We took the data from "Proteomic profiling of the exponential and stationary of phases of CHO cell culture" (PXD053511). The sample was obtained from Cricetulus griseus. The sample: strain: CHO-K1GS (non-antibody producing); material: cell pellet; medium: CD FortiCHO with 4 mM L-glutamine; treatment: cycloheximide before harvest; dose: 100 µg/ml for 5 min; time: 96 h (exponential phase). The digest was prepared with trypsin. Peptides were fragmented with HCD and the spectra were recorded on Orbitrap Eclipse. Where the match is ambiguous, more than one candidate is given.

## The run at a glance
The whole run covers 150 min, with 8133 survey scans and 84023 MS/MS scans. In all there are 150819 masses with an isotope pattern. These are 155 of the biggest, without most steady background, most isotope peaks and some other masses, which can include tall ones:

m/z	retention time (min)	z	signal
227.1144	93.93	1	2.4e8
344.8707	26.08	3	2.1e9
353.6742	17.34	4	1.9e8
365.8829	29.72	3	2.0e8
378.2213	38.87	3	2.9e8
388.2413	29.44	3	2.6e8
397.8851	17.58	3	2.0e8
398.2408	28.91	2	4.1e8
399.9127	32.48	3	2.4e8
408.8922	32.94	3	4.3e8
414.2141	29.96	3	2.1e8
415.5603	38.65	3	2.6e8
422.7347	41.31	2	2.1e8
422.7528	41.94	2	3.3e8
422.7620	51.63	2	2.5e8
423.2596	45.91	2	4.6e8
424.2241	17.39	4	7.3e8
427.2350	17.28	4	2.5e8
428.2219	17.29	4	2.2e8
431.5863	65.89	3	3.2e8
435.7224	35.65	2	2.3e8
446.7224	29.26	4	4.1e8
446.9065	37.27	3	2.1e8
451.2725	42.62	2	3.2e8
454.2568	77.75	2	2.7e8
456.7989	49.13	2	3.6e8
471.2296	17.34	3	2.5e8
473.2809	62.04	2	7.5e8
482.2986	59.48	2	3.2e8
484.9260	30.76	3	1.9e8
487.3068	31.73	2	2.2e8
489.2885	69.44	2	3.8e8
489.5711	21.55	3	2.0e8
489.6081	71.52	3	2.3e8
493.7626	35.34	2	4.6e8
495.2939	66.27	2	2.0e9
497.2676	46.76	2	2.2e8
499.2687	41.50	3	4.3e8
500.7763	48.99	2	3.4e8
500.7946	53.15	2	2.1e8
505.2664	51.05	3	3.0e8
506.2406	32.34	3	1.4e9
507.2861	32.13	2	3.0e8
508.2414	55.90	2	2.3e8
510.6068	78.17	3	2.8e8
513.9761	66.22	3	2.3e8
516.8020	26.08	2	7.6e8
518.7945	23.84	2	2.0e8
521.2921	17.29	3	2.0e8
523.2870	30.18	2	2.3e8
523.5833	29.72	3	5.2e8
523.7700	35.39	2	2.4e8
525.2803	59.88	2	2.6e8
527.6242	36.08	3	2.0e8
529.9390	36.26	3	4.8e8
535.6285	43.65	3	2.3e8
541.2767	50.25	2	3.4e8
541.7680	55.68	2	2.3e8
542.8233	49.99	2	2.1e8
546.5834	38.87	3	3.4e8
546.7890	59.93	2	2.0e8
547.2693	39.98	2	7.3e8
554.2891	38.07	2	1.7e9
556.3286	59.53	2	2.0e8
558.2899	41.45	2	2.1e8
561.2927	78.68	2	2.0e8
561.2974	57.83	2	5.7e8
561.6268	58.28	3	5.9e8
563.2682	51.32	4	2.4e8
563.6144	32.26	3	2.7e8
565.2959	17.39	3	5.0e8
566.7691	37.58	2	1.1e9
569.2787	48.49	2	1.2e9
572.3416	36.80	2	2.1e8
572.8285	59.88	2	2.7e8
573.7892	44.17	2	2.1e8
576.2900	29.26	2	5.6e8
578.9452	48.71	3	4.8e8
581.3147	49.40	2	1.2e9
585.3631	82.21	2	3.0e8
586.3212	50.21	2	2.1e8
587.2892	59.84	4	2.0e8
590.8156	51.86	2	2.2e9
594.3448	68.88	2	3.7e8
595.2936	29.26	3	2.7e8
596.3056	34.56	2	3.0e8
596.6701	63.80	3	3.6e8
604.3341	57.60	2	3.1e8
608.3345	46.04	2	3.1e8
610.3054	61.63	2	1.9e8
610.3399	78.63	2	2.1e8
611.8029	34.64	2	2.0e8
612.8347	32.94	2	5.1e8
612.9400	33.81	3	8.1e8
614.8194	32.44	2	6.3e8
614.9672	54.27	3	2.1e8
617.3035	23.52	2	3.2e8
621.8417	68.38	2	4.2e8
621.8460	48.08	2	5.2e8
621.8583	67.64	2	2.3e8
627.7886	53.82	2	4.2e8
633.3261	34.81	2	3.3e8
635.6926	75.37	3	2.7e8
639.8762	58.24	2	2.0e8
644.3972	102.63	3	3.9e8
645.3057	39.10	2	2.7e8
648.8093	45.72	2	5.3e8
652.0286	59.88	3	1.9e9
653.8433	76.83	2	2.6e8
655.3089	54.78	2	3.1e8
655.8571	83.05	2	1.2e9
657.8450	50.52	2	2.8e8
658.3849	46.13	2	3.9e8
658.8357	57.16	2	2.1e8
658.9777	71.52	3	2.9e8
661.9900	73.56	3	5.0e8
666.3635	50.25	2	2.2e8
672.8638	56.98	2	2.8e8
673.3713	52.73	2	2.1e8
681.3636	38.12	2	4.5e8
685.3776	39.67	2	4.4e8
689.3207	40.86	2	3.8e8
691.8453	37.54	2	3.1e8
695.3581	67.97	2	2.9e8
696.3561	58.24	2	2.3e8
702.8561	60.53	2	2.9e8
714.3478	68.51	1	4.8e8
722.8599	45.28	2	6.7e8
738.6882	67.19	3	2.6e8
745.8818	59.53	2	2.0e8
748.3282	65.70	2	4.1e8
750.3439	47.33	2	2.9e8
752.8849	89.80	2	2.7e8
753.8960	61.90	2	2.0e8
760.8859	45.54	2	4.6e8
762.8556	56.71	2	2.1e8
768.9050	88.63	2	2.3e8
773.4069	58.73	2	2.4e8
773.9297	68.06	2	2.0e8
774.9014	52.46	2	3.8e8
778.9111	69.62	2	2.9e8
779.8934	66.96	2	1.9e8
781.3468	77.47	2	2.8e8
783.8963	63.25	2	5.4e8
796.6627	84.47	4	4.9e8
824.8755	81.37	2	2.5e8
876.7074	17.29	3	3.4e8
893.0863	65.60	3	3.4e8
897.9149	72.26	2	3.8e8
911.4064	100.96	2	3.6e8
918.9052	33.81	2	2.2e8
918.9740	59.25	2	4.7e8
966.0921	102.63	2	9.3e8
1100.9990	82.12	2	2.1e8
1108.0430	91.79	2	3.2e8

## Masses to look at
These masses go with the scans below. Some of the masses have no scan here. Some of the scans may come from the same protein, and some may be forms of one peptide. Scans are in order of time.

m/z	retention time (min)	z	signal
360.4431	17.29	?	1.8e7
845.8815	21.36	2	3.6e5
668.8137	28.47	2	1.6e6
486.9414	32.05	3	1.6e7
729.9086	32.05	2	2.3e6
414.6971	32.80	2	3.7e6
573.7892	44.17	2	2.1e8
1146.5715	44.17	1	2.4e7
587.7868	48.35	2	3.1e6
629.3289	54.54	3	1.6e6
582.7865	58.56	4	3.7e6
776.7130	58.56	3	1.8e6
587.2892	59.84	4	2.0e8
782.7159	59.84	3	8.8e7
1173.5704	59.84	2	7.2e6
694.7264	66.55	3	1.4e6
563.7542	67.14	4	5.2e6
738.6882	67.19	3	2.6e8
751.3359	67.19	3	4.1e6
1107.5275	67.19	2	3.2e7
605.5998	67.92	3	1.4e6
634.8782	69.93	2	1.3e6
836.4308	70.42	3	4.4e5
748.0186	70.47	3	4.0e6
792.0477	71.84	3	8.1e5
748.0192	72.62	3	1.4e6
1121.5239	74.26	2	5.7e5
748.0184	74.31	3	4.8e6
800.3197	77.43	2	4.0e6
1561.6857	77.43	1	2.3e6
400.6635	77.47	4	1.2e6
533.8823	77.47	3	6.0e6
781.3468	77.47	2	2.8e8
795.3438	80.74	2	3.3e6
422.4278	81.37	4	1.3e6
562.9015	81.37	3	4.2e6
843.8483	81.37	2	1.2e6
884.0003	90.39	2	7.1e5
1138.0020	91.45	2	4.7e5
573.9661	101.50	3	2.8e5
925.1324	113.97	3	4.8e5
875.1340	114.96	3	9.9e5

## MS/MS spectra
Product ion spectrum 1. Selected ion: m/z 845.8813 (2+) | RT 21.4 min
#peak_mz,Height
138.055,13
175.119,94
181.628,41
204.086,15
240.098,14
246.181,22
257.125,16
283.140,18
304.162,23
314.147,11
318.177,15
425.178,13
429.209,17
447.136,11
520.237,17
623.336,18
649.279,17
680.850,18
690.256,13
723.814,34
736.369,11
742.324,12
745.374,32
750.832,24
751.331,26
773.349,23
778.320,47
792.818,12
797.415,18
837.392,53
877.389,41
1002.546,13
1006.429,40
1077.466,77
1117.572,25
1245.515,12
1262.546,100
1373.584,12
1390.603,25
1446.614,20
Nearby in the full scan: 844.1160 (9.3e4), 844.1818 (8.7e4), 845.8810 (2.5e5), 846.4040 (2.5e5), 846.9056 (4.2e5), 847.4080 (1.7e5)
Top hit: ATQQGQAEVEETDER
Estimated confidence: very strong
Fragment assignments:
175.119,y1
257.125,int(QQ)
283.140,b3-H2O
304.162,y2
314.147,int(QQG)
429.209,b4
520.237,y4
649.279,y5
750.832,y13-H2O^2
751.331,y13-NH3^2
778.320,y6
877.389,y7
1006.429,y8
1077.466,y9
1245.515,y11-NH3
1262.546,y11
1373.584,y12-NH3
1390.603,y12
Further peaks fit a co-eluting peptide: SDEDKDKEGEALEVK (2+, m/z 846.40): y2 246.181, b4 447.136, b6 690.256, y9 1002.546, y10 1117.572, b13 1446.614

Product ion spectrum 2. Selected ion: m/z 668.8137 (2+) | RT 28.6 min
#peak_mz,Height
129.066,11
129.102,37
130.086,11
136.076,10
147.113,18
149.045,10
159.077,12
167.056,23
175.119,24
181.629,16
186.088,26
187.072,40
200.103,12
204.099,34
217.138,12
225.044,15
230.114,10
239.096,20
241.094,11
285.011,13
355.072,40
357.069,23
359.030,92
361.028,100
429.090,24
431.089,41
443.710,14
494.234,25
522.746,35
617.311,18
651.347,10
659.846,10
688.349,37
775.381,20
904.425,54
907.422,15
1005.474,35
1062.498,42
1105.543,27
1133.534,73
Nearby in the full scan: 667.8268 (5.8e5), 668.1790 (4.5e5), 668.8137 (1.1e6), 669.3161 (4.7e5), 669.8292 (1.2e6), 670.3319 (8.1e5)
Top hit: RLSEMASETGAQG
Estimated confidence: very strong
Fragment assignments:
186.088,y2-H2O
187.072,y2-NH3
204.099,y2
230.114,int(TGA)
443.710,b8-H2O^2
494.234,b9-H2O^2
522.746,b10-H2O^2
617.311,b5
688.349,b6
775.381,b7
904.425,b8
1005.474,b9
1062.498,b10
1105.543,a11
1133.534,b11

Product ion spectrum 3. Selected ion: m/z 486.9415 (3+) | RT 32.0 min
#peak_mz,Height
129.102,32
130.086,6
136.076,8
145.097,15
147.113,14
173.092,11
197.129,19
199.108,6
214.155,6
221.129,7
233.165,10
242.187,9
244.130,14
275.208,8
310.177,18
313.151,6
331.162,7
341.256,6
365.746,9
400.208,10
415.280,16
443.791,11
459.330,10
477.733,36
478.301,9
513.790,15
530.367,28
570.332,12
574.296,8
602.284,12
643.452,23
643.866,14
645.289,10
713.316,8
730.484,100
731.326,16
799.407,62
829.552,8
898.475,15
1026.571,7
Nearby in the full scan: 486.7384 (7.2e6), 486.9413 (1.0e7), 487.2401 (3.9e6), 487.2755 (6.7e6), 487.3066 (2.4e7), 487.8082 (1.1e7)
Top hit: ATFIKVPQNQQGK
Estimated confidence: very strong
Fragment assignments:
129.102,y1-H2O
130.086,y1-NH3
145.097,a2
147.113,y1
173.092,b2
341.256,int(IKV)
400.208,y7^2
513.790,y9^2
570.332,y10^2
574.296,y5
643.866,y11^2
799.407,y7
898.475,y8
1026.571,y9
Further peaks fit a co-eluting peptide: SGVSLAALKK (2+, m/z 487.31): b3 244.130, y2 275.208, b4 331.162, y4 459.330, y5 530.367, y6 643.452, y7 730.484, y8 829.552

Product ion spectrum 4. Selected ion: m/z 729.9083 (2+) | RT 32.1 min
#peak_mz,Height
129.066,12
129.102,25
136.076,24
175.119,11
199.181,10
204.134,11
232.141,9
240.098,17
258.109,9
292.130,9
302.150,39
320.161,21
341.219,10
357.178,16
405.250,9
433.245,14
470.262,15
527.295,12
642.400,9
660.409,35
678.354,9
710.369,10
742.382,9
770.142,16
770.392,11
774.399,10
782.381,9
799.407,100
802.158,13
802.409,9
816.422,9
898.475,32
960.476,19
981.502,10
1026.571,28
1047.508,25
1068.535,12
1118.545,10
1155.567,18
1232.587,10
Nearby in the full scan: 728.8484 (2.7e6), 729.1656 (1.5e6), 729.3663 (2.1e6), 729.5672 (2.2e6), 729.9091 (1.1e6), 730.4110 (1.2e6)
Same neutral mass as scan 3, at another charge and at about the same time. The peaks in common include that scan's y7, y8 and y9.
Top hit: ATFIKVPQNQQGK
Estimated confidence: strong
Fragment assignments:
129.102,y1-H2O
204.134,y2
302.150,b3-H2O
320.161,b3
405.250,a4
433.245,b4
642.400,b6-H2O
660.409,b6
782.381,y7-NH3
799.407,y7
898.475,y8
1026.571,y9

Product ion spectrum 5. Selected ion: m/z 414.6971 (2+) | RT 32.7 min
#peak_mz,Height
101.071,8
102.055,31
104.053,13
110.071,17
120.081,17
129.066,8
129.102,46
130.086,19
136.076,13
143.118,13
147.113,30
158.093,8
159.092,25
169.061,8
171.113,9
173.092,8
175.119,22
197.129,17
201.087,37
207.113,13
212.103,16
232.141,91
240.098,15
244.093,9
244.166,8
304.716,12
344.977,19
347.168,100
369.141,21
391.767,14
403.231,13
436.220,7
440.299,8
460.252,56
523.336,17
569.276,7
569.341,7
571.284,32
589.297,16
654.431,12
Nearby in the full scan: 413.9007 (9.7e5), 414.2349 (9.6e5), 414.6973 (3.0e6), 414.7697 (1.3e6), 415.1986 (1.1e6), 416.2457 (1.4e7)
Top hit: [-17.0265]-QGAEIDGR
Estimated confidence: very strong
Fragment assignments:
101.071,immonium Q
102.055,immonium E
129.066,int(GA)
158.093,y1-NH3
169.061,b2
173.092,int(AE-CO)
175.119,y1
201.087,int(AE)
212.103,a3
232.141,y2
240.098,b3
347.168,y3
369.141,b4
460.252,y4
571.284,y5-H2O
589.297,y5

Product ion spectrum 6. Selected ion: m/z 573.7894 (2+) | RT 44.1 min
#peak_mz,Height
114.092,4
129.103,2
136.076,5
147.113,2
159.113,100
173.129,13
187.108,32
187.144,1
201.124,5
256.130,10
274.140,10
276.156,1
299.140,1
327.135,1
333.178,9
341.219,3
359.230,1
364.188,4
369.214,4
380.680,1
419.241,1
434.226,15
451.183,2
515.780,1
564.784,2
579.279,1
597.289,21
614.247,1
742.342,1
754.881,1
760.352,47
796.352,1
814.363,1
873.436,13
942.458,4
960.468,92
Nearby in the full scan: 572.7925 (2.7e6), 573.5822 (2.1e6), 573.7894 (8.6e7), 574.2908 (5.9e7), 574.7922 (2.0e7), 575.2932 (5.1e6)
Top hit: SVSLYYTGEK
Estimated confidence: very strong
Fragment assignments:
129.103,y1-H2O
136.076,immonium Y
147.113,y1
159.113,a2
173.129,int(SL-CO)
187.108,b2
201.124,int(SL)
256.130,b3-H2O
274.140,b3
276.156,y2
299.140,int(YY-CO)
327.135,int(YY)
333.178,y3
364.188,int(SLY)
369.214,b4-H2O
380.680,y6^2
434.226,y4
451.183,int(YTGE)
564.784,prec-H2O^2
579.279,y5-H2O
597.289,y5
742.342,y6-H2O
760.352,y6
873.436,y7
942.458,y8-H2O
960.468,y8

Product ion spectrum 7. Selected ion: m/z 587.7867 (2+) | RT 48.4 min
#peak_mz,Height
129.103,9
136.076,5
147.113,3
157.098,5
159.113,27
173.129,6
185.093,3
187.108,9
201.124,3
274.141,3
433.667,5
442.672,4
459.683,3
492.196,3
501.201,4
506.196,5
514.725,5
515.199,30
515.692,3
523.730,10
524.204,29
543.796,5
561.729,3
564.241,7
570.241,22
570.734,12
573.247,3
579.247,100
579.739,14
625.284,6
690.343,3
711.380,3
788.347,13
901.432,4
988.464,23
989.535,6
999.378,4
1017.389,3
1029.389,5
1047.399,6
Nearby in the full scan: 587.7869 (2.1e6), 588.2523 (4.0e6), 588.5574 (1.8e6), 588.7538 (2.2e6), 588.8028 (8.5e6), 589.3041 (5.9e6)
Against scan 6, this peptide measures about 27.99 Da heavier. Recurring here: scan 6's b2, b3 and y1. Shifted by that mass: that scan's y5 to 625.284, y6 to 788.347, y7 to 901.432, y8 to 988.464.
Top hit: SVSLYYT[+27.9949]GEK
Estimated confidence: strong
Fragment assignments:
129.103,y1-H2O
136.076,immonium Y
147.113,y1
159.113,a2
187.108,b2
274.141,b3
625.284,y5
788.347,y6
901.432,y7
988.464,y8

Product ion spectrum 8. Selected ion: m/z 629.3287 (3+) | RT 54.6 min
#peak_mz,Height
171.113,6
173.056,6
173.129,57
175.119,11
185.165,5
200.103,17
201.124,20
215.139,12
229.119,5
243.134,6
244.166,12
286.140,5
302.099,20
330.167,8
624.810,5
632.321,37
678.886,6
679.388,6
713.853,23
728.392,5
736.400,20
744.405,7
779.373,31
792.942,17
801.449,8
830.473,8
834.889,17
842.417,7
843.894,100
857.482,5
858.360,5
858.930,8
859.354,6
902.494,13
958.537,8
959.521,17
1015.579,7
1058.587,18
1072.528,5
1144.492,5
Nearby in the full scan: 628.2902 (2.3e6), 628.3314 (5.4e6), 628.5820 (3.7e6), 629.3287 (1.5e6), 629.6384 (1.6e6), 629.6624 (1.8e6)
Top hit: DGEIDGNKVTLDWAKPK
Estimated confidence: very strong
Fragment assignments:
173.056,b2
244.166,y2
302.099,b3
678.886,y12^2
679.388,y12^2 13C
736.400,y13^2
744.405,y6
792.942,y14^2
857.482,y7
958.537,y8

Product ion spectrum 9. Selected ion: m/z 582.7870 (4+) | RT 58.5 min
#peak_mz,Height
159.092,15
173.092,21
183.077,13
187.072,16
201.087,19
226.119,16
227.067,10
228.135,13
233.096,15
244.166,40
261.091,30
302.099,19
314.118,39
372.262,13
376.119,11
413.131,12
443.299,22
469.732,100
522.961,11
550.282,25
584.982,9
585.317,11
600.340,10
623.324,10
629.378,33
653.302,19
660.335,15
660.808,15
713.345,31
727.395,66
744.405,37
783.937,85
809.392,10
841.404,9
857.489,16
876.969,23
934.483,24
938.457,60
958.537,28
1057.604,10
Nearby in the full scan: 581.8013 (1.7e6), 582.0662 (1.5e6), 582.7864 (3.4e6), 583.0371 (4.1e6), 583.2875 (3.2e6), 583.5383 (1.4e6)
Compared with scan 8, the neutral mass is about 442.15 Da heavier. The peaks in common include that scan's y2, y6, y7 and y8.
Top hit: EAMEDGEID[-18.0106]GNKVTLDWAKPK
Estimated confidence: strong
Fragment assignments:
159.092,immonium W
173.092,a2
183.077,b2-H2O
187.072,int(GE)
201.087,b2
233.096,int(ME-CO)
244.166,y2
261.091,int(ME)
302.099,int(EDG)
314.118,b3-H2O
372.262,y3
376.119,int(MED)
443.299,y4
522.961,y14^3
584.982,y16^3
585.317,y16^3 13C
623.324,y17^3
629.378,y5
727.395,y13^2
744.405,y6
783.937,y14^2
857.489,y7
876.969,y16^2
934.483,y17^2
958.537,y8
1057.604,y9

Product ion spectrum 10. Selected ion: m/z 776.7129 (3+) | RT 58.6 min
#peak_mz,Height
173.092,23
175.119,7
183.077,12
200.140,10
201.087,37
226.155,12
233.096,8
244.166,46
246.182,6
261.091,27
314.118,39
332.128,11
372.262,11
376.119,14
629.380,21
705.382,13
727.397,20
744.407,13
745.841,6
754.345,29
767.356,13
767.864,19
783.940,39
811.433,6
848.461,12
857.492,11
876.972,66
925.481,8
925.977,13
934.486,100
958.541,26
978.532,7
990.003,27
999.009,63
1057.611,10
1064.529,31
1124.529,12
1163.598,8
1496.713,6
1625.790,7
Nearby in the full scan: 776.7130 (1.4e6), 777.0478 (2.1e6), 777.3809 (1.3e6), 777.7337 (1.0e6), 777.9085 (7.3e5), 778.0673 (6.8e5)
The same neutral mass as scan 9, at another charge and at about the same time. Recurring here: scan 9's y6, y7, y8, y9, y13^2, y14^2, y16^2 and y17^2.
Top hit: EAMEDGEID[-18.0106]GNKVTLDWAKPK
Estimated confidence: strong
Fragment assignments:
173.092,a2
183.077,b2-H2O
200.140,int(AK)
201.087,b2
226.155,y2-H2O
233.096,int(ME-CO)
244.166,y2
261.091,int(ME)
314.118,b3-H2O
332.128,b3
372.262,y3
376.119,int(MED)
629.380,y5
727.397,y13^2
744.407,y6
783.940,y14^2
848.461,y15^2
857.492,y7
876.972,y16^2
925.481,y17-H2O^2
925.977,y17-NH3^2
934.486,y17^2
958.541,y8
990.003,y18-H2O^2
999.009,y18^2
1057.611,y9
1064.529,y19^2

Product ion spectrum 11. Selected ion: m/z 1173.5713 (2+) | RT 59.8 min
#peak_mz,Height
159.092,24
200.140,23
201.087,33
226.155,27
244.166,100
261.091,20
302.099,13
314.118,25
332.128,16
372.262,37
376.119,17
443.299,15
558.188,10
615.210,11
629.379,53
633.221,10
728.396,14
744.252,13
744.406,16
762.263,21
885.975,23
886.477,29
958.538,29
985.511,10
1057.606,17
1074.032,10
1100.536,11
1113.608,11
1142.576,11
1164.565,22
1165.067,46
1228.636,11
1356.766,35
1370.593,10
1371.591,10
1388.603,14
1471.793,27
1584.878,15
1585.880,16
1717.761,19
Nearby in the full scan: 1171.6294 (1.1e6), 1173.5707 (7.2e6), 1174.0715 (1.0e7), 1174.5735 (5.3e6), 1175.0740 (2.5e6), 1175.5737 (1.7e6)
Relative to scan 9, the neutral mass is about 18.01 Da heavier. Shared peaks include that scan's b2, y2, y3, y4, y5, y6, y8 and y9. Moved by the same mass, divided by the ion's charge: scan 9's y16^2 to 885.975.
Top hit: EAMEDGEIDGNKVTLDWAKPK
Estimated confidence: very strong
Fragment assignments:
159.092,immonium W
200.140,int(AK)
201.087,b2
226.155,y2-H2O
244.166,y2
261.091,int(ME)
302.099,int(EDG)
314.118,b3-H2O
332.128,b3
372.262,y3
376.119,int(MED)
443.299,y4
558.188,b5-H2O
615.210,b6-H2O
629.379,y5
633.221,b6
744.252,b7-H2O
744.406,y6
762.263,b7
885.975,y16^2
886.477,y16^2 13C
958.538,y8
1057.606,y9
1164.565,prec-H2O^2
1165.067,prec-NH3^2
1356.766,y12
1370.593,b13-H2O
1371.591,b13-H2O 13C
1388.603,b13
1471.793,y13
1584.878,y14
1585.880,y14 13C
1717.761,b16

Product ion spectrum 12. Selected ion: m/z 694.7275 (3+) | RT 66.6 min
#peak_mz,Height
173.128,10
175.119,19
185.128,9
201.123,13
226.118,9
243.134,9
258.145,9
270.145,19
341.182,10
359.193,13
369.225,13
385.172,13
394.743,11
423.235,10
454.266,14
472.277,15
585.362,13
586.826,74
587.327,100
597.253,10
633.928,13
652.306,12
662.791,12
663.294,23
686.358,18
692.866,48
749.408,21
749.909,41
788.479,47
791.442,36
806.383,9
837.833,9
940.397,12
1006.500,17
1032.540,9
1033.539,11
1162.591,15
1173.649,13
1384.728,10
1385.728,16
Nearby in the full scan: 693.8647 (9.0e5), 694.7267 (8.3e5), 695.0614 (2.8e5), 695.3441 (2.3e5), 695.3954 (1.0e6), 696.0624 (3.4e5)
Top hit: LSSLAIIPDPGTEPPPKPPR
Estimated confidence: strong
Fragment assignments:
173.128,a2
175.119,y1
185.128,int(LA)
201.123,b2
270.145,b3-H2O
359.193,int(SSLA)
369.225,y3
385.172,int(PGTE)
394.743,y7^2
454.266,b5-H2O
472.277,b5
585.362,b6
586.826,y11^2
587.327,y11^2 13C
597.253,int(PDPGTE)
692.866,y13^2
749.408,y14^2
788.479,y7
1384.728,y13
1385.728,y13 13C

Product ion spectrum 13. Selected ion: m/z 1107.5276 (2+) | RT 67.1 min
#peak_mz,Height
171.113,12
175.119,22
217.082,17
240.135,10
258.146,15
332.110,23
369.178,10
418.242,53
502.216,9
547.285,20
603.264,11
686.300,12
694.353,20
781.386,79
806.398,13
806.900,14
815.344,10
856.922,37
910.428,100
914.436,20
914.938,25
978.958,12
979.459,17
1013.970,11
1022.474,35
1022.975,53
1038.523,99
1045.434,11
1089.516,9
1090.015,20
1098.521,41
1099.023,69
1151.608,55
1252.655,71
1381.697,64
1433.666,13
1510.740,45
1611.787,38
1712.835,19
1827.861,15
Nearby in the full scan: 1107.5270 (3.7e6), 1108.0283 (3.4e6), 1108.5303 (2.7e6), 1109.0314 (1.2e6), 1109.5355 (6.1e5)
Top hit: GLSEDTTEETLKESFEGSVR
Estimated confidence: very strong
Fragment assignments:
171.113,b2
175.119,y1
217.082,int(SE)
240.135,b3-H2O
258.146,b3
332.110,int(SED)
369.178,b4-H2O
418.242,y4
502.216,b5
547.285,y5
603.264,b6
686.300,b7-H2O
694.353,y6
781.386,y7
806.398,y14^2
806.900,y14^2 13C
815.344,b8-H2O
856.922,y15^2
910.428,y8
914.436,y16^2
914.938,y16^2 13C
978.958,y17^2
979.459,y17^2 13C
1022.474,y18^2
1022.975,y18^2 13C
1038.523,y9
1045.434,b10-H2O
1098.521,prec-H2O^2
1099.023,prec-NH3^2
1151.608,y10
1252.655,y11
1381.697,y12
1433.666,b13
1510.740,y13
1611.787,y14
1712.835,y15
1827.861,y16

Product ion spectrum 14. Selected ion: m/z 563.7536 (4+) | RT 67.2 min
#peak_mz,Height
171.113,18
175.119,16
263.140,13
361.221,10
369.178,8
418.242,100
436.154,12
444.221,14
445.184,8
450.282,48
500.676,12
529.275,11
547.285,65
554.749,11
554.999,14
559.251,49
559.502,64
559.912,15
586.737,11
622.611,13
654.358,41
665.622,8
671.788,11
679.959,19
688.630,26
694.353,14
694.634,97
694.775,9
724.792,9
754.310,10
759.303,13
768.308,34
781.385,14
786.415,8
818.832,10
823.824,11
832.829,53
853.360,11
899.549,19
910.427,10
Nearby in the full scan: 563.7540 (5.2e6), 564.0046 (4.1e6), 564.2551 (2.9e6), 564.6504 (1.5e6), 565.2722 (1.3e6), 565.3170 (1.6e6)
Relative to scan 13, this peptide measures about 37.94 Da heavier. The peaks in common include that scan's b2, y1, y4, y5, y6, y7 and y8.
Top hit: GLSEDTTEETLKESFEGSVR plus a calcium ion in place of two protons (+37.947 Da), site not determined
Estimated confidence: strong
Fragment assignments:
171.113,b2
175.119,y1
361.221,y3
369.178,b4-H2O
418.242,y4
529.275,y5-H2O
547.285,y5
559.251,prec-H2O^4
559.502,prec-NH3^4
622.611,y16^3
665.622,y17^3
671.788,b12^2
694.353,y6
694.634,y18^3
781.385,y7
853.360,b15^2
910.427,y8

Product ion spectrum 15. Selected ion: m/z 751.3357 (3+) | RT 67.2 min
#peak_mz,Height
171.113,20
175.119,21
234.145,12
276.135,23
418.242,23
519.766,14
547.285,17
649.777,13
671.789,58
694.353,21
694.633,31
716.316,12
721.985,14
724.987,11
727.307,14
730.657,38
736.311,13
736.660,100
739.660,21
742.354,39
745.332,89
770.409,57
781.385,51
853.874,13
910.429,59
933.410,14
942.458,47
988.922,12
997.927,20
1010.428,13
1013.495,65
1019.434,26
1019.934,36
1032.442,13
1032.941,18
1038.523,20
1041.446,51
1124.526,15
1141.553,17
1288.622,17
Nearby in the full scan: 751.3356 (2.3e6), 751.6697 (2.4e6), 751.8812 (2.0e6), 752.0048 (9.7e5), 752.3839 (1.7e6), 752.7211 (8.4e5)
Same neutral mass as scan 14, at another charge and at about the same time. A modification may sit on another residue here, which would move the fragments between the two sites. Shared peaks include scan 14's b12^2, y1, y4, y5, y6, y7, y8 and y18^3.
Top hit: GLSEDTTEETLKESFEGSVR, carrying a calcium ion in place of two protons (+37.947 Da) at an undetermined site
Estimated confidence: strong
Fragment assignments:
171.113,b2
175.119,y1
418.242,y4
519.766,y9^2
547.285,y5
671.789,b12^2
694.353,y6
694.633,y18^3
727.307,b13-H2O^2
736.311,b13^2
745.332,prec-H2O^3
781.385,y7
910.429,y8
933.410,y16^2
988.922,y17-H2O^2
997.927,y17^2
1032.442,y18-H2O^2
1032.941,y18-NH3^2
1038.523,y9
1041.446,y18^2

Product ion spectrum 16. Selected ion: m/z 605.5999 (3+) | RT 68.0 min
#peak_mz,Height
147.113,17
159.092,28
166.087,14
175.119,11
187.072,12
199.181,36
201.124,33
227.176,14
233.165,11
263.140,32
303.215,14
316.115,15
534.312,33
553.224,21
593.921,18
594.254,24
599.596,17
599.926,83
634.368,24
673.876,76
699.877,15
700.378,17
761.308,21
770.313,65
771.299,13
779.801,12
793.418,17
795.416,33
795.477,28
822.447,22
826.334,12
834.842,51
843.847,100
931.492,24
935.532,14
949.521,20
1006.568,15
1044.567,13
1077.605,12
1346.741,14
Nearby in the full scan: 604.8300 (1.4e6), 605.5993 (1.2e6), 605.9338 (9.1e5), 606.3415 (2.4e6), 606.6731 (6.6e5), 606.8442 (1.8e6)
Top hit: no confident match

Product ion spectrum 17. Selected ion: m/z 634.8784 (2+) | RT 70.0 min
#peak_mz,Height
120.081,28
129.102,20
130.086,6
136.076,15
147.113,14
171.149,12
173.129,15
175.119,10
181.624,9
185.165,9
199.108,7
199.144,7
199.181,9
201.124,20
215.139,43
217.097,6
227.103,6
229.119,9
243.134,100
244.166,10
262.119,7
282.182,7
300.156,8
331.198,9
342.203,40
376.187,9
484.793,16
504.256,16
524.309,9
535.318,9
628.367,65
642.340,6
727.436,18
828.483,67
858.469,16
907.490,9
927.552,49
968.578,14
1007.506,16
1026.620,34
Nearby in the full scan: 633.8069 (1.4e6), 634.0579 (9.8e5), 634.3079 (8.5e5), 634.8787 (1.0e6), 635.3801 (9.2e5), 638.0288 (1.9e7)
Top hit: LEVVTVPSLSPK
Estimated confidence: very strong
Fragment assignments:
129.102,y1-H2O
130.086,y1-NH3
147.113,y1
171.149,int(VV-CO)
173.129,int(VT-CO)
199.144,int(VV)
201.124,int(VT)
215.139,a2
229.119,int(EV)
243.134,b2
244.166,y2
331.198,y3
342.203,b3
524.309,b5-H2O
628.367,y6
727.436,y7
828.483,y8
927.552,y9
1026.620,y10

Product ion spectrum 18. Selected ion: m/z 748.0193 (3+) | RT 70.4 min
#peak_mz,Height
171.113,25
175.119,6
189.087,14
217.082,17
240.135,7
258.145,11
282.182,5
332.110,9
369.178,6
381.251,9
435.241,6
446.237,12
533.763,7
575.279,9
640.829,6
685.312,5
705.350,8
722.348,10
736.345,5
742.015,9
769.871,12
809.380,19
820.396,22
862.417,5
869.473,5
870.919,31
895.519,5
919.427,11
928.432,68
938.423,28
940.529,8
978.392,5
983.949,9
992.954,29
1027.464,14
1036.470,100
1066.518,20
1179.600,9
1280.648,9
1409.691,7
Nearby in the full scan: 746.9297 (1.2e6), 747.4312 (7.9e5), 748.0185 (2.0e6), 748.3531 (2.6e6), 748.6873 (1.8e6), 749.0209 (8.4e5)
Compared with scan 13, this peptide measures about 28.00 Da heavier. Shared peaks include that scan's b2, b3 and y1. Shifted by that mass: scan 13's y4 to 446.237, y5 to 575.279, y6 to 722.348, y7 to 809.380, y8 to 938.423.
Top hit: GLSEDTTEETLKESFEGS[+27.9949]VR
Estimated confidence: strong
Fragment assignments:
171.113,b2
175.119,y1
189.087,int(SE-CO)
217.082,int(SE)
240.135,b3-H2O
258.145,b3
332.110,int(SED)
369.178,b4-H2O
446.237,y4
533.763,y9^2
575.279,y5
640.829,y11^2
705.350,y12^2
722.348,y6
742.015,prec-H2O^3
769.871,y13^2
809.380,y7
820.396,y14^2
870.919,y15^2
919.427,y16-H2O^2
928.432,y16^2
938.423,y8
983.949,y17-H2O^2
992.954,y17^2
1027.464,y18-H2O^2
1036.470,y18^2
1066.518,y9
1179.600,y10
1280.648,y11
1409.691,y12

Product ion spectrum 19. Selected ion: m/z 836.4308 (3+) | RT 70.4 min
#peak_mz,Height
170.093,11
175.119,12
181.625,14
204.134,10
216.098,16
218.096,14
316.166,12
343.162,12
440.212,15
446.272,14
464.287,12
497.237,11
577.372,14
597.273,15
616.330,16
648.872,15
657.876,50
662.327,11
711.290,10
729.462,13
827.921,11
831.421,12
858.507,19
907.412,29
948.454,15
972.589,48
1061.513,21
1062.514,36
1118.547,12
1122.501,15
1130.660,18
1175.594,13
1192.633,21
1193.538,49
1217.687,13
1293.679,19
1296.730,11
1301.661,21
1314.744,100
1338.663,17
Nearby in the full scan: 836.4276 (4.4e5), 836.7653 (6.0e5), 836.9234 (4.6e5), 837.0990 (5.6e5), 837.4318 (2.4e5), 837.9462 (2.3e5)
Top hit: NMPHSSGPVSQAPSGTPNAILFLGK
Estimated confidence: strong
Fragment assignments:
204.134,y2
216.098,int(SQ)
218.096,a2
343.162,int(PSGT)
440.212,int(PSGTP)
464.287,y4
577.372,y5
597.273,b12^2
648.872,y13-H2O^2
657.876,y13^2
711.290,b7
858.507,y8-NH3
907.412,b9
972.589,y9
1122.501,b11
1130.660,y11
1193.538,b12
1217.687,y12
1296.730,y13-H2O
1314.744,y13

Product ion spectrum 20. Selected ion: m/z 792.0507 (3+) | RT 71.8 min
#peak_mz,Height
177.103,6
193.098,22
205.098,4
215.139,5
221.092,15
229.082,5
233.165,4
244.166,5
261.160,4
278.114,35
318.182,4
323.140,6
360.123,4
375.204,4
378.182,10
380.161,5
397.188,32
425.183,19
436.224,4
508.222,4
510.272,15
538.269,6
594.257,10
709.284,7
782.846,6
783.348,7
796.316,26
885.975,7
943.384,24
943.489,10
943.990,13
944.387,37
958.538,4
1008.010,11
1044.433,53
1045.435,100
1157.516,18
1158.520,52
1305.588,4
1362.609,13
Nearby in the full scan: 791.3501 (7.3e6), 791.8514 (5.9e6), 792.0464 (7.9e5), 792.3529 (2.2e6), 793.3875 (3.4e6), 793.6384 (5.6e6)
Top hit: [+27.9949]-EAMEDGEIDGNKVTLDWAKPK
Estimated confidence: very weak
Fragment assignments:
229.082,b2
244.166,y2
360.123,b3
885.975,y16^2
943.489,y17^2
943.990,y17^2 13C
958.538,y8
1008.010,y18^2

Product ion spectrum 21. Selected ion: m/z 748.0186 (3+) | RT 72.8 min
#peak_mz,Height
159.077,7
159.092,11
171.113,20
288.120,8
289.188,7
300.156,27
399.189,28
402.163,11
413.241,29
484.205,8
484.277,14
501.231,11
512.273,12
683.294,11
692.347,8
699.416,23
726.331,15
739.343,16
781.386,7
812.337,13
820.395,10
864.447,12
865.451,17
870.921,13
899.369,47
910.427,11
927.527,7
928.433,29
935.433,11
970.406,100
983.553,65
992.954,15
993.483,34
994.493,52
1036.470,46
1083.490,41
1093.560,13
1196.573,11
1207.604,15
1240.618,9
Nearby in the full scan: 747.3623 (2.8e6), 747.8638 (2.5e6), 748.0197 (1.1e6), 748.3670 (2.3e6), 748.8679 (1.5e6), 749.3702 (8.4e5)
Top hit: GLSEDTTEET[+27.9949]LKESFEGSVR
Estimated confidence: very weak
Next best: GLSEDTT[+27.9949]EETLKESFEGSVR (very weak)
Fragment assignments, assuming the first:
171.113,b2
484.205,b5-H2O
781.386,y7
820.395,y14^2
870.921,y15^2
910.427,y8
928.433,y16^2
992.954,y17^2
1036.470,y18^2

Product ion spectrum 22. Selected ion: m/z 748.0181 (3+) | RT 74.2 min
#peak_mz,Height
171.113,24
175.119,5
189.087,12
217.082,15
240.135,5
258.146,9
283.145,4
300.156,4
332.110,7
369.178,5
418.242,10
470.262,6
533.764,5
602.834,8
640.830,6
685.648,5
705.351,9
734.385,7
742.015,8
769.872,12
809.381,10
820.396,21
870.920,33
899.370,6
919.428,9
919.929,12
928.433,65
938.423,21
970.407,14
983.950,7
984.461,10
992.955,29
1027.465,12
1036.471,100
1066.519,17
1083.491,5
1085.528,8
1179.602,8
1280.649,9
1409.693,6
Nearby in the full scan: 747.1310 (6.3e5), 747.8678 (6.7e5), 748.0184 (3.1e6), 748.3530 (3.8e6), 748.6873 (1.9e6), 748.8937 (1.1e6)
The same precursor as scan 18, but 4 min later. A modification may sit on another residue here, which would move the fragments between the two sites. Recurring here: scan 18's y12, y12^2, y13^2, y14^2, y15^2, y16^2, y17^2 and y18^2.
Top hit: GLSEDTTEETLKES[+27.9949]FEGSVR
Estimated confidence: strong
Fragment assignments:
171.113,b2
175.119,y1
189.087,int(SE-CO)
217.082,int(SE)
240.135,b3-H2O
258.146,b3
332.110,int(SED)
369.178,b4-H2O
418.242,y4
533.764,y9^2
640.830,y11^2
705.351,y12^2
742.015,prec-H2O^3
769.872,y13^2
809.381,y7
820.396,y14^2
870.920,y15^2
919.428,y16-H2O^2
919.929,y16-NH3^2
928.433,y16^2
938.423,y8
983.950,y17-H2O^2
992.955,y17^2
1027.465,y18-H2O^2
1036.471,y18^2
1066.519,y9
1179.602,y10
1280.649,y11
1409.693,y12

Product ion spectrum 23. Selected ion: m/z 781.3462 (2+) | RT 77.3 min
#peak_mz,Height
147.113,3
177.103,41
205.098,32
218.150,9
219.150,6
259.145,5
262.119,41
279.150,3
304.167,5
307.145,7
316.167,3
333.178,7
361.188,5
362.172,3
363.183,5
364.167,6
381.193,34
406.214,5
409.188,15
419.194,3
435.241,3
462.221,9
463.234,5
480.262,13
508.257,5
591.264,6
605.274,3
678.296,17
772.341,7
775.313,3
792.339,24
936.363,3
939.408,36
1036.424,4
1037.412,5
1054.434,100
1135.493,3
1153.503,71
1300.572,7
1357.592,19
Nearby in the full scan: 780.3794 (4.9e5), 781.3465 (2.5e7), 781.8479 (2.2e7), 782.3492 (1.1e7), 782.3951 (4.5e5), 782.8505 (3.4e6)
Top hit: GFGFVDFNSEEDAK
Estimated confidence: very strong
Fragment assignments:
147.113,y1
177.103,a2
205.098,b2
218.150,y2
262.119,b3
304.167,int(GFV)
333.178,y3
362.172,int(FVD)
381.193,a4
409.188,b4
419.194,int(GFVD)
462.221,y4
480.262,a5
508.257,b5
591.264,y5
605.274,b6-H2O
678.296,y6
772.341,prec-H2O^2
775.313,y7-NH3
792.339,y7
939.408,y8
1036.424,y9-H2O
1037.412,y9-NH3
1054.434,y9
1135.493,y10-H2O
1153.503,y10
1300.572,y11
1357.592,y12

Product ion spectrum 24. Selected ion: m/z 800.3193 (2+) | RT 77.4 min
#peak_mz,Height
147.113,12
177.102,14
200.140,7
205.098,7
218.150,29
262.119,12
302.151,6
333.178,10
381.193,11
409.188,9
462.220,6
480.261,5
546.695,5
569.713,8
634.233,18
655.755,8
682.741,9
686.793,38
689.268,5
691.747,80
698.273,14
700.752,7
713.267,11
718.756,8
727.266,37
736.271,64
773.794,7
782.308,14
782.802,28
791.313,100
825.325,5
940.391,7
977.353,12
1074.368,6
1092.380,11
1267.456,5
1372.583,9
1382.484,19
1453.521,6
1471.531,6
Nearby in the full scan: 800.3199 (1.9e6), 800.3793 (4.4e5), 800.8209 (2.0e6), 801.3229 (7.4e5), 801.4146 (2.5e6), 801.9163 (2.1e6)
Against scan 23, the neutral mass is about 37.95 Da heavier. Recurring here: scan 23's b2, b3, b4, y1, y2, y3 and y4. Shifted by that mass: that scan's y9 to 1092.380.
Top hit: GFGFVDFNSEEDAK with a calcium ion in place of two protons (+37.947 Da) (unlocalised)
Estimated confidence: strong
Fragment assignments:
147.113,y1
177.102,a2
200.140,y2-H2O
205.098,b2
218.150,y2
262.119,b3
333.178,y3
381.193,a4
409.188,b4
462.220,y4
546.695,y9^2
689.268,y12-H2O^2
698.273,y12^2
791.313,prec-H2O^2
1074.368,y9-H2O
1092.380,y9
1267.456,b11
1382.484,b12
1453.521,b13

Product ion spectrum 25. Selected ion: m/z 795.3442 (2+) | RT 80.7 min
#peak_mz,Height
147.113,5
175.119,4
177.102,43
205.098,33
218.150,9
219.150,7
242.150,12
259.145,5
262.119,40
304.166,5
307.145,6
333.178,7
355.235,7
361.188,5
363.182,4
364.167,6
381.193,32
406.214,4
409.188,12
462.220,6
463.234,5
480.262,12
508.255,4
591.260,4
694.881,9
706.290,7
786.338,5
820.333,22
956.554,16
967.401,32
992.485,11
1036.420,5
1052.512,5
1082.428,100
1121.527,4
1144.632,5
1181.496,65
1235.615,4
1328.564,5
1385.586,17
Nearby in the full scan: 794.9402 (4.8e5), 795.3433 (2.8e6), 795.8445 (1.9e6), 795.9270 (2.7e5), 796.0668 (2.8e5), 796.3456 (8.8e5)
Relative to scan 23, the neutral mass is about 28.00 Da heavier. The peaks in common include scan 23's b3, b4, b5, y1, y2, y3, y4 and y5. Shifted by that mass: scan 23's y6 to 706.290, y7 to 820.333, y8 to 967.401, y9 to 1082.428, y10 to 1181.496.
Top hit: GFGFVDFNS[+27.9949]EEDAK
Estimated confidence: strong
Fragment assignments:
147.113,y1
177.102,a2
205.098,b2
218.150,y2
262.119,b3
304.166,int(GFV)
333.178,y3
381.193,a4
409.188,b4
462.220,y4
480.262,a5
508.255,b5
591.260,y5
706.290,y6
786.338,prec-H2O^2
820.333,y7
967.401,y8
1082.428,y9
1181.496,y10
1328.564,y11
1385.586,y12

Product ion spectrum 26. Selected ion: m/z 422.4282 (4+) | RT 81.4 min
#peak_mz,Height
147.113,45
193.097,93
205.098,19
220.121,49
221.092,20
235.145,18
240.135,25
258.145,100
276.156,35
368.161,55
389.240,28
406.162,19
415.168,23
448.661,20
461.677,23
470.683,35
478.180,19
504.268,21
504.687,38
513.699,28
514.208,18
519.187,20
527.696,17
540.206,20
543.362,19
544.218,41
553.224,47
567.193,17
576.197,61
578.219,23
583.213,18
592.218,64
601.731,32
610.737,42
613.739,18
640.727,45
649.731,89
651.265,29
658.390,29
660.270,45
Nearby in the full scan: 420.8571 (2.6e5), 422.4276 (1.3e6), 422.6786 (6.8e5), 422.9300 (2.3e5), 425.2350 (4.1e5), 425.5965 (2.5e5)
Top hit: FGYVDFESAEDLEK plus a calcium ion in place of two protons (+37.947 Da), site not determined
Estimated confidence: strong
Fragment assignments:
147.113,y1
193.097,int(GY-CO)
205.098,b2
221.092,int(GY)
258.145,y2-H2O
276.156,y2
368.161,b3
389.240,y3
470.683,y8-H2O^2
504.268,y4
544.218,y9-H2O^2
553.224,y9^2
601.731,y10-H2O^2
610.737,y10^2
651.265,y11-H2O^2
660.270,y11^2

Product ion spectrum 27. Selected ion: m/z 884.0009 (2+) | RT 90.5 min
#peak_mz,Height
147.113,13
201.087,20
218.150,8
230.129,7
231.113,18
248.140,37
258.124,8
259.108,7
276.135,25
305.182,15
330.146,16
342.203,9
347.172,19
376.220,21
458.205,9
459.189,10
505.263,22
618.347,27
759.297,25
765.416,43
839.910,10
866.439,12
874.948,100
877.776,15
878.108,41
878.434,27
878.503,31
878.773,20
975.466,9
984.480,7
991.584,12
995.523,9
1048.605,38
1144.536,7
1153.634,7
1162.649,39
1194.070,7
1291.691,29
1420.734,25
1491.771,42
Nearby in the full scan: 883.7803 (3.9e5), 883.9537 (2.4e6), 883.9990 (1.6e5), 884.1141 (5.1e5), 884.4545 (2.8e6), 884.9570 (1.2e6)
Top hit: LLDLVEVNNTIIADPK
Estimated confidence: weak
Next best: ILMVREVHEELAKAK as its M+1 isotope (very weak)
Fragment assignments, assuming the first:
147.113,y1
342.203,b3
878.503,b8-H2O
Further peaks fit a co-eluting peptide: QFAEENGLLFLEASAK (2+, m/z 883.95): y2 218.150, b2 276.135, y3 305.182, b3 347.172, y4 376.220, y5 505.263, y6 618.347, y7 765.416, y9 991.584, y10 1048.605, y11 1162.649, y12 1291.691, y13 1420.734, y14 1491.771

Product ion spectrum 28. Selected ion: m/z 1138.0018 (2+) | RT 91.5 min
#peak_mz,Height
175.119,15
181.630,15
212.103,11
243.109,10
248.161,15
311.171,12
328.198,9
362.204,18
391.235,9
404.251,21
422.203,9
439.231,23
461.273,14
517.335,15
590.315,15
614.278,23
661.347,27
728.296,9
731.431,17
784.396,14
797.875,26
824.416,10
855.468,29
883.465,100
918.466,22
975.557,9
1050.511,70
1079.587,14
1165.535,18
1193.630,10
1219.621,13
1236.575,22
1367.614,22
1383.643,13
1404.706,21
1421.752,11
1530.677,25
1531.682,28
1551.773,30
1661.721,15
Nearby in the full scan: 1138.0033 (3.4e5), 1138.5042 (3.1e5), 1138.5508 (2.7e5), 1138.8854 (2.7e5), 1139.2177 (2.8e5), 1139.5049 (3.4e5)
Top hit: ADAENLMYMADPESFEVNTK
Estimated confidence: very strong
Fragment assignments:
248.161,y2
362.204,y3
461.273,y4
590.315,y5
614.278,b6
728.296,b7-NH3
824.416,y7
1050.511,y9
1165.535,y10
1236.575,y11
1367.614,y12
1530.677,y13
1531.682,y13 13C
1661.721,y14

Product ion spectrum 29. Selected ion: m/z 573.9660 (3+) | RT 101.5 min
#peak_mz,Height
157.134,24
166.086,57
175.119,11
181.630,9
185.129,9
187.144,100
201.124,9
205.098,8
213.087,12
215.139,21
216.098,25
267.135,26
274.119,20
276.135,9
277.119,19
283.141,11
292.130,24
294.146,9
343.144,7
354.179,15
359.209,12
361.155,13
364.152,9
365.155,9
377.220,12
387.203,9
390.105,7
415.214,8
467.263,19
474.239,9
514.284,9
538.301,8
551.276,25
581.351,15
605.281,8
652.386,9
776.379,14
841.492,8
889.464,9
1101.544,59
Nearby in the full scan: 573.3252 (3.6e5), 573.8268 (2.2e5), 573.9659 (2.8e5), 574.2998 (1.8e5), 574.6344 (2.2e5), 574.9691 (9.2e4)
Top hit: TIFGSIPDIFDVHMK
Estimated confidence: strong
Fragment assignments:
187.144,a2
215.139,b2
274.119,int(FGS-H2O)
292.130,int(FGS)
415.214,y3
514.284,y4
551.276,y9^2
776.379,y6
889.464,y7
1101.544,y9

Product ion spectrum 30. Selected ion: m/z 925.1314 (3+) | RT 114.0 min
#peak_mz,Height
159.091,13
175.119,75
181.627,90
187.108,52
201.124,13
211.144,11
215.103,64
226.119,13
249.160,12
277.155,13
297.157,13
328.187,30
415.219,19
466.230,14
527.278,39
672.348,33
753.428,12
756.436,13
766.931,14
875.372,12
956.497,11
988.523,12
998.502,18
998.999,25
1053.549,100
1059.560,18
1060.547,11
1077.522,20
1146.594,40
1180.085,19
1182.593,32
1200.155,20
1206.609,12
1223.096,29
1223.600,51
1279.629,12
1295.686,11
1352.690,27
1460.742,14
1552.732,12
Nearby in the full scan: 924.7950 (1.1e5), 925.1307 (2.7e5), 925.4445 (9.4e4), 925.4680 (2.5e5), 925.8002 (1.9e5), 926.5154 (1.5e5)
Top hit: DVLSSFQGLC[+57.0215]EALGLEPGGGLPQYHK as its M+1 isotope
Estimated confidence: strong
Fragment assignments:
187.108,a2
201.124,int(LS)
211.144,int(LP)
215.103,b2
226.119,int(PQ)
328.187,b3
415.219,b4
527.278,y10^2
672.348,y5
956.497,y9
998.502,y19^2
998.999,y19^2 13C
1053.549,y10
1182.593,y11
1223.096,y23^2
1223.600,y23^2 13C
1295.686,y12
1352.690,y13

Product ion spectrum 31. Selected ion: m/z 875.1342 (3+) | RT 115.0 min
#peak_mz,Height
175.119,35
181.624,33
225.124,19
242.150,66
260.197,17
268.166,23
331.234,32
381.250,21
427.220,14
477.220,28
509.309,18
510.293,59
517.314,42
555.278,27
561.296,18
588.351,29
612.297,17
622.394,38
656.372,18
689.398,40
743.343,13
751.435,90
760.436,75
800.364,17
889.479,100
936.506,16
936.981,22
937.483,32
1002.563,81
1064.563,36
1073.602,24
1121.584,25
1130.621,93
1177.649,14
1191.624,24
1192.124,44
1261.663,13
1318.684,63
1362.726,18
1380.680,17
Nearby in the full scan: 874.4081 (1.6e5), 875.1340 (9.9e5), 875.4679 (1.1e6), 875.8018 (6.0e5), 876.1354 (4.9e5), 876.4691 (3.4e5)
Top hit: LQPGLLEPSELQGMGALEATAWALK
Estimated confidence: very strong
Fragment assignments:
225.124,b2-NH3
242.150,b2
260.197,y2
268.166,int(PGL)
331.234,y3
381.250,int(PGLL)
427.220,int(LEPS)
509.309,b5
510.293,int(PGLLE)
517.314,y4
555.278,int(PSELQ)
588.351,y5
612.297,int(PSELQG)
622.394,b6
689.398,y6
751.435,b7
760.436,y7
889.479,y8
936.981,y18^2
937.483,y18^2 13C
1002.563,y9
1064.563,b10
1073.602,y10
1130.621,y11
1177.649,b11
1191.624,y23^2
1192.124,y23^2 13C
1261.663,y12
1318.684,y13
1362.726,b13

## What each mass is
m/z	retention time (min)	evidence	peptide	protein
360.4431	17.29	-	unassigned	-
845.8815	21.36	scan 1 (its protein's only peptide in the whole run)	ATQQGQAEVEETDER	Leukocyte receptor cluster (LRC) member 1 (A0A3L7H547) (rests on one peptide)
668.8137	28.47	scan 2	RLSEMASETGAQG	Mical1
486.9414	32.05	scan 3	ATFIKVPQNQQGK	Ncl
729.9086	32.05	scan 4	ATFIKVPQNQQGK	Ncl
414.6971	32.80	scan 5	[-17.0265]-QGAEIDGR	Ncl
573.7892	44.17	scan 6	SVSLYYTGEK	Ncl
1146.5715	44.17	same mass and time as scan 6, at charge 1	SVSLYYTGEK	Ncl
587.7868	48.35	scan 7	SVSLYYT[+27.9949]GEK	Ncl
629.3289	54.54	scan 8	DGEIDGNKVTLDWAKPK	Ncl
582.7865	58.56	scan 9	EAMEDGEID[-18.0106]GNKVTLDWAKPK	Ncl
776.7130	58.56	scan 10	EAMEDGEID[-18.0106]GNKVTLDWAKPK	Ncl
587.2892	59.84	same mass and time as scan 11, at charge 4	EAMEDGEIDGNKVTLDWAKPK	Ncl
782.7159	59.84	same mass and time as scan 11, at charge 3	EAMEDGEIDGNKVTLDWAKPK	Ncl
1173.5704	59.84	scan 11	EAMEDGEIDGNKVTLDWAKPK	Ncl
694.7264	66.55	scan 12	LSSLAIIPDPGTEPPPKPPR	Mical1
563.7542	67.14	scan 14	GLSEDTTEETLKESFEGSVR plus a calcium ion in place of two protons (+37.947 Da), site not determined	Ncl
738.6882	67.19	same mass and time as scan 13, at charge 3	GLSEDTTEETLKESFEGSVR	Ncl
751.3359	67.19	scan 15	GLSEDTTEETLKESFEGSVR + a calcium ion in place of two protons (+37.947 Da) (site open)	Ncl
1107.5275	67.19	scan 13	GLSEDTTEETLKESFEGSVR	Ncl
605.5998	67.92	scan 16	unassigned	-
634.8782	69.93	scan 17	LEVVTVPSLSPK	Methionyl-tRNA formyltransferase, mitochondrial (G3HUZ2)
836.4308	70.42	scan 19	NMPHSSGPVSQAPSGTPNAILFLGK	Mical1
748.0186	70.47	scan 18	GLSEDTTEETLKESFEGS[+27.9949]VR	Ncl
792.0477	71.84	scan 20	[+27.9949]-EAMEDGEIDGNKVTLDWAKPK (only a guess)	Ncl, if the peptide is right
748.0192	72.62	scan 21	GLSEDTTEET[+27.9949]LKESFEGSVR (only a guess)	Ncl, if the peptide is right
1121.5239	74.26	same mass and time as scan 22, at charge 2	GLSEDTTEETLKES[+27.9949]FEGSVR	Ncl
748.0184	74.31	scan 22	GLSEDTTEETLKES[+27.9949]FEGSVR	Ncl
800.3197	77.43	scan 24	GFGFVDFNSEEDAK, carrying a calcium ion in place of two protons (+37.947 Da) at an undetermined site	Ncl
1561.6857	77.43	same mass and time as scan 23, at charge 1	GFGFVDFNSEEDAK	Ncl
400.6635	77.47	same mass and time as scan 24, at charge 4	GFGFVDFNSEEDAK and a calcium ion in place of two protons (+37.947 Da), position not fixed by the fragments	Ncl
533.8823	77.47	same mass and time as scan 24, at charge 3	GFGFVDFNSEEDAK and a calcium ion in place of two protons (+37.947 Da), position not fixed by the fragments	Ncl
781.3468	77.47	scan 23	GFGFVDFNSEEDAK	Ncl
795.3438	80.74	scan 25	GFGFVDFNS[+27.9949]EEDAK	Ncl
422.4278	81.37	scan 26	FGYVDFESAEDLEK with a calcium ion in place of two protons (+37.947 Da); the site is not settled	Ncl
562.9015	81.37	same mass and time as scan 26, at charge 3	FGYVDFESAEDLEK and a calcium ion in place of two protons (+37.947 Da), position not fixed by the fragments	Ncl
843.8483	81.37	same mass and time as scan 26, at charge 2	FGYVDFESAEDLEK plus a calcium ion in place of two protons (+37.947 Da), site not determined	Ncl
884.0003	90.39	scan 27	LLDLVEVNNTIIADPK (only a guess)	Methionyl-tRNA formyltransferase, mitochondrial (G3HUZ2), if the peptide is right
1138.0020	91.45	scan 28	ADAENLMYMADPESFEVNTK	Protein ECT2-like protein (A0A061INI9)
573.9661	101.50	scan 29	TIFGSIPDIFDVHMK	Protein ECT2-like protein (A0A061INI9)
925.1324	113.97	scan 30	DVLSSFQGLC[+57.0215]EALGLEPGGGLPQYHK as its M+1 isotope	Mical1
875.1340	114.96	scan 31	LQPGLLEPSELQGMGALEATAWALK	Mical1

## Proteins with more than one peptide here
- Scans 2, 12, 19, 30 and 31: 5 peptides of [F-actin]-monooxygenase MICAL1 (Mical1, A0A8C2M2H9). These scans cover residues 25-50, 549-573, 612-636, 801-820 and 1041-1053 of its 1053 residues.
- Scans 3, 4, 5, 6, 7, 8, 9, 10, 11, 13, 14, 15, 18, 22, 23, 24, 25 and 26: 8 peptides of Nucleolin (Ncl, A0A8C2QPD9). These scans cover residues 351-364, 452-469, 510-522, 579-598, 612-625 and 629-649 of its 715 residues. Scans 20 and 21 may belong here too.
- Scans 28 and 29: 2 peptides of Protein ECT2-like protein (H671_1g2149, A0A061INI9). These scans cover residues 507-521 and 805-824 of its 920 residues.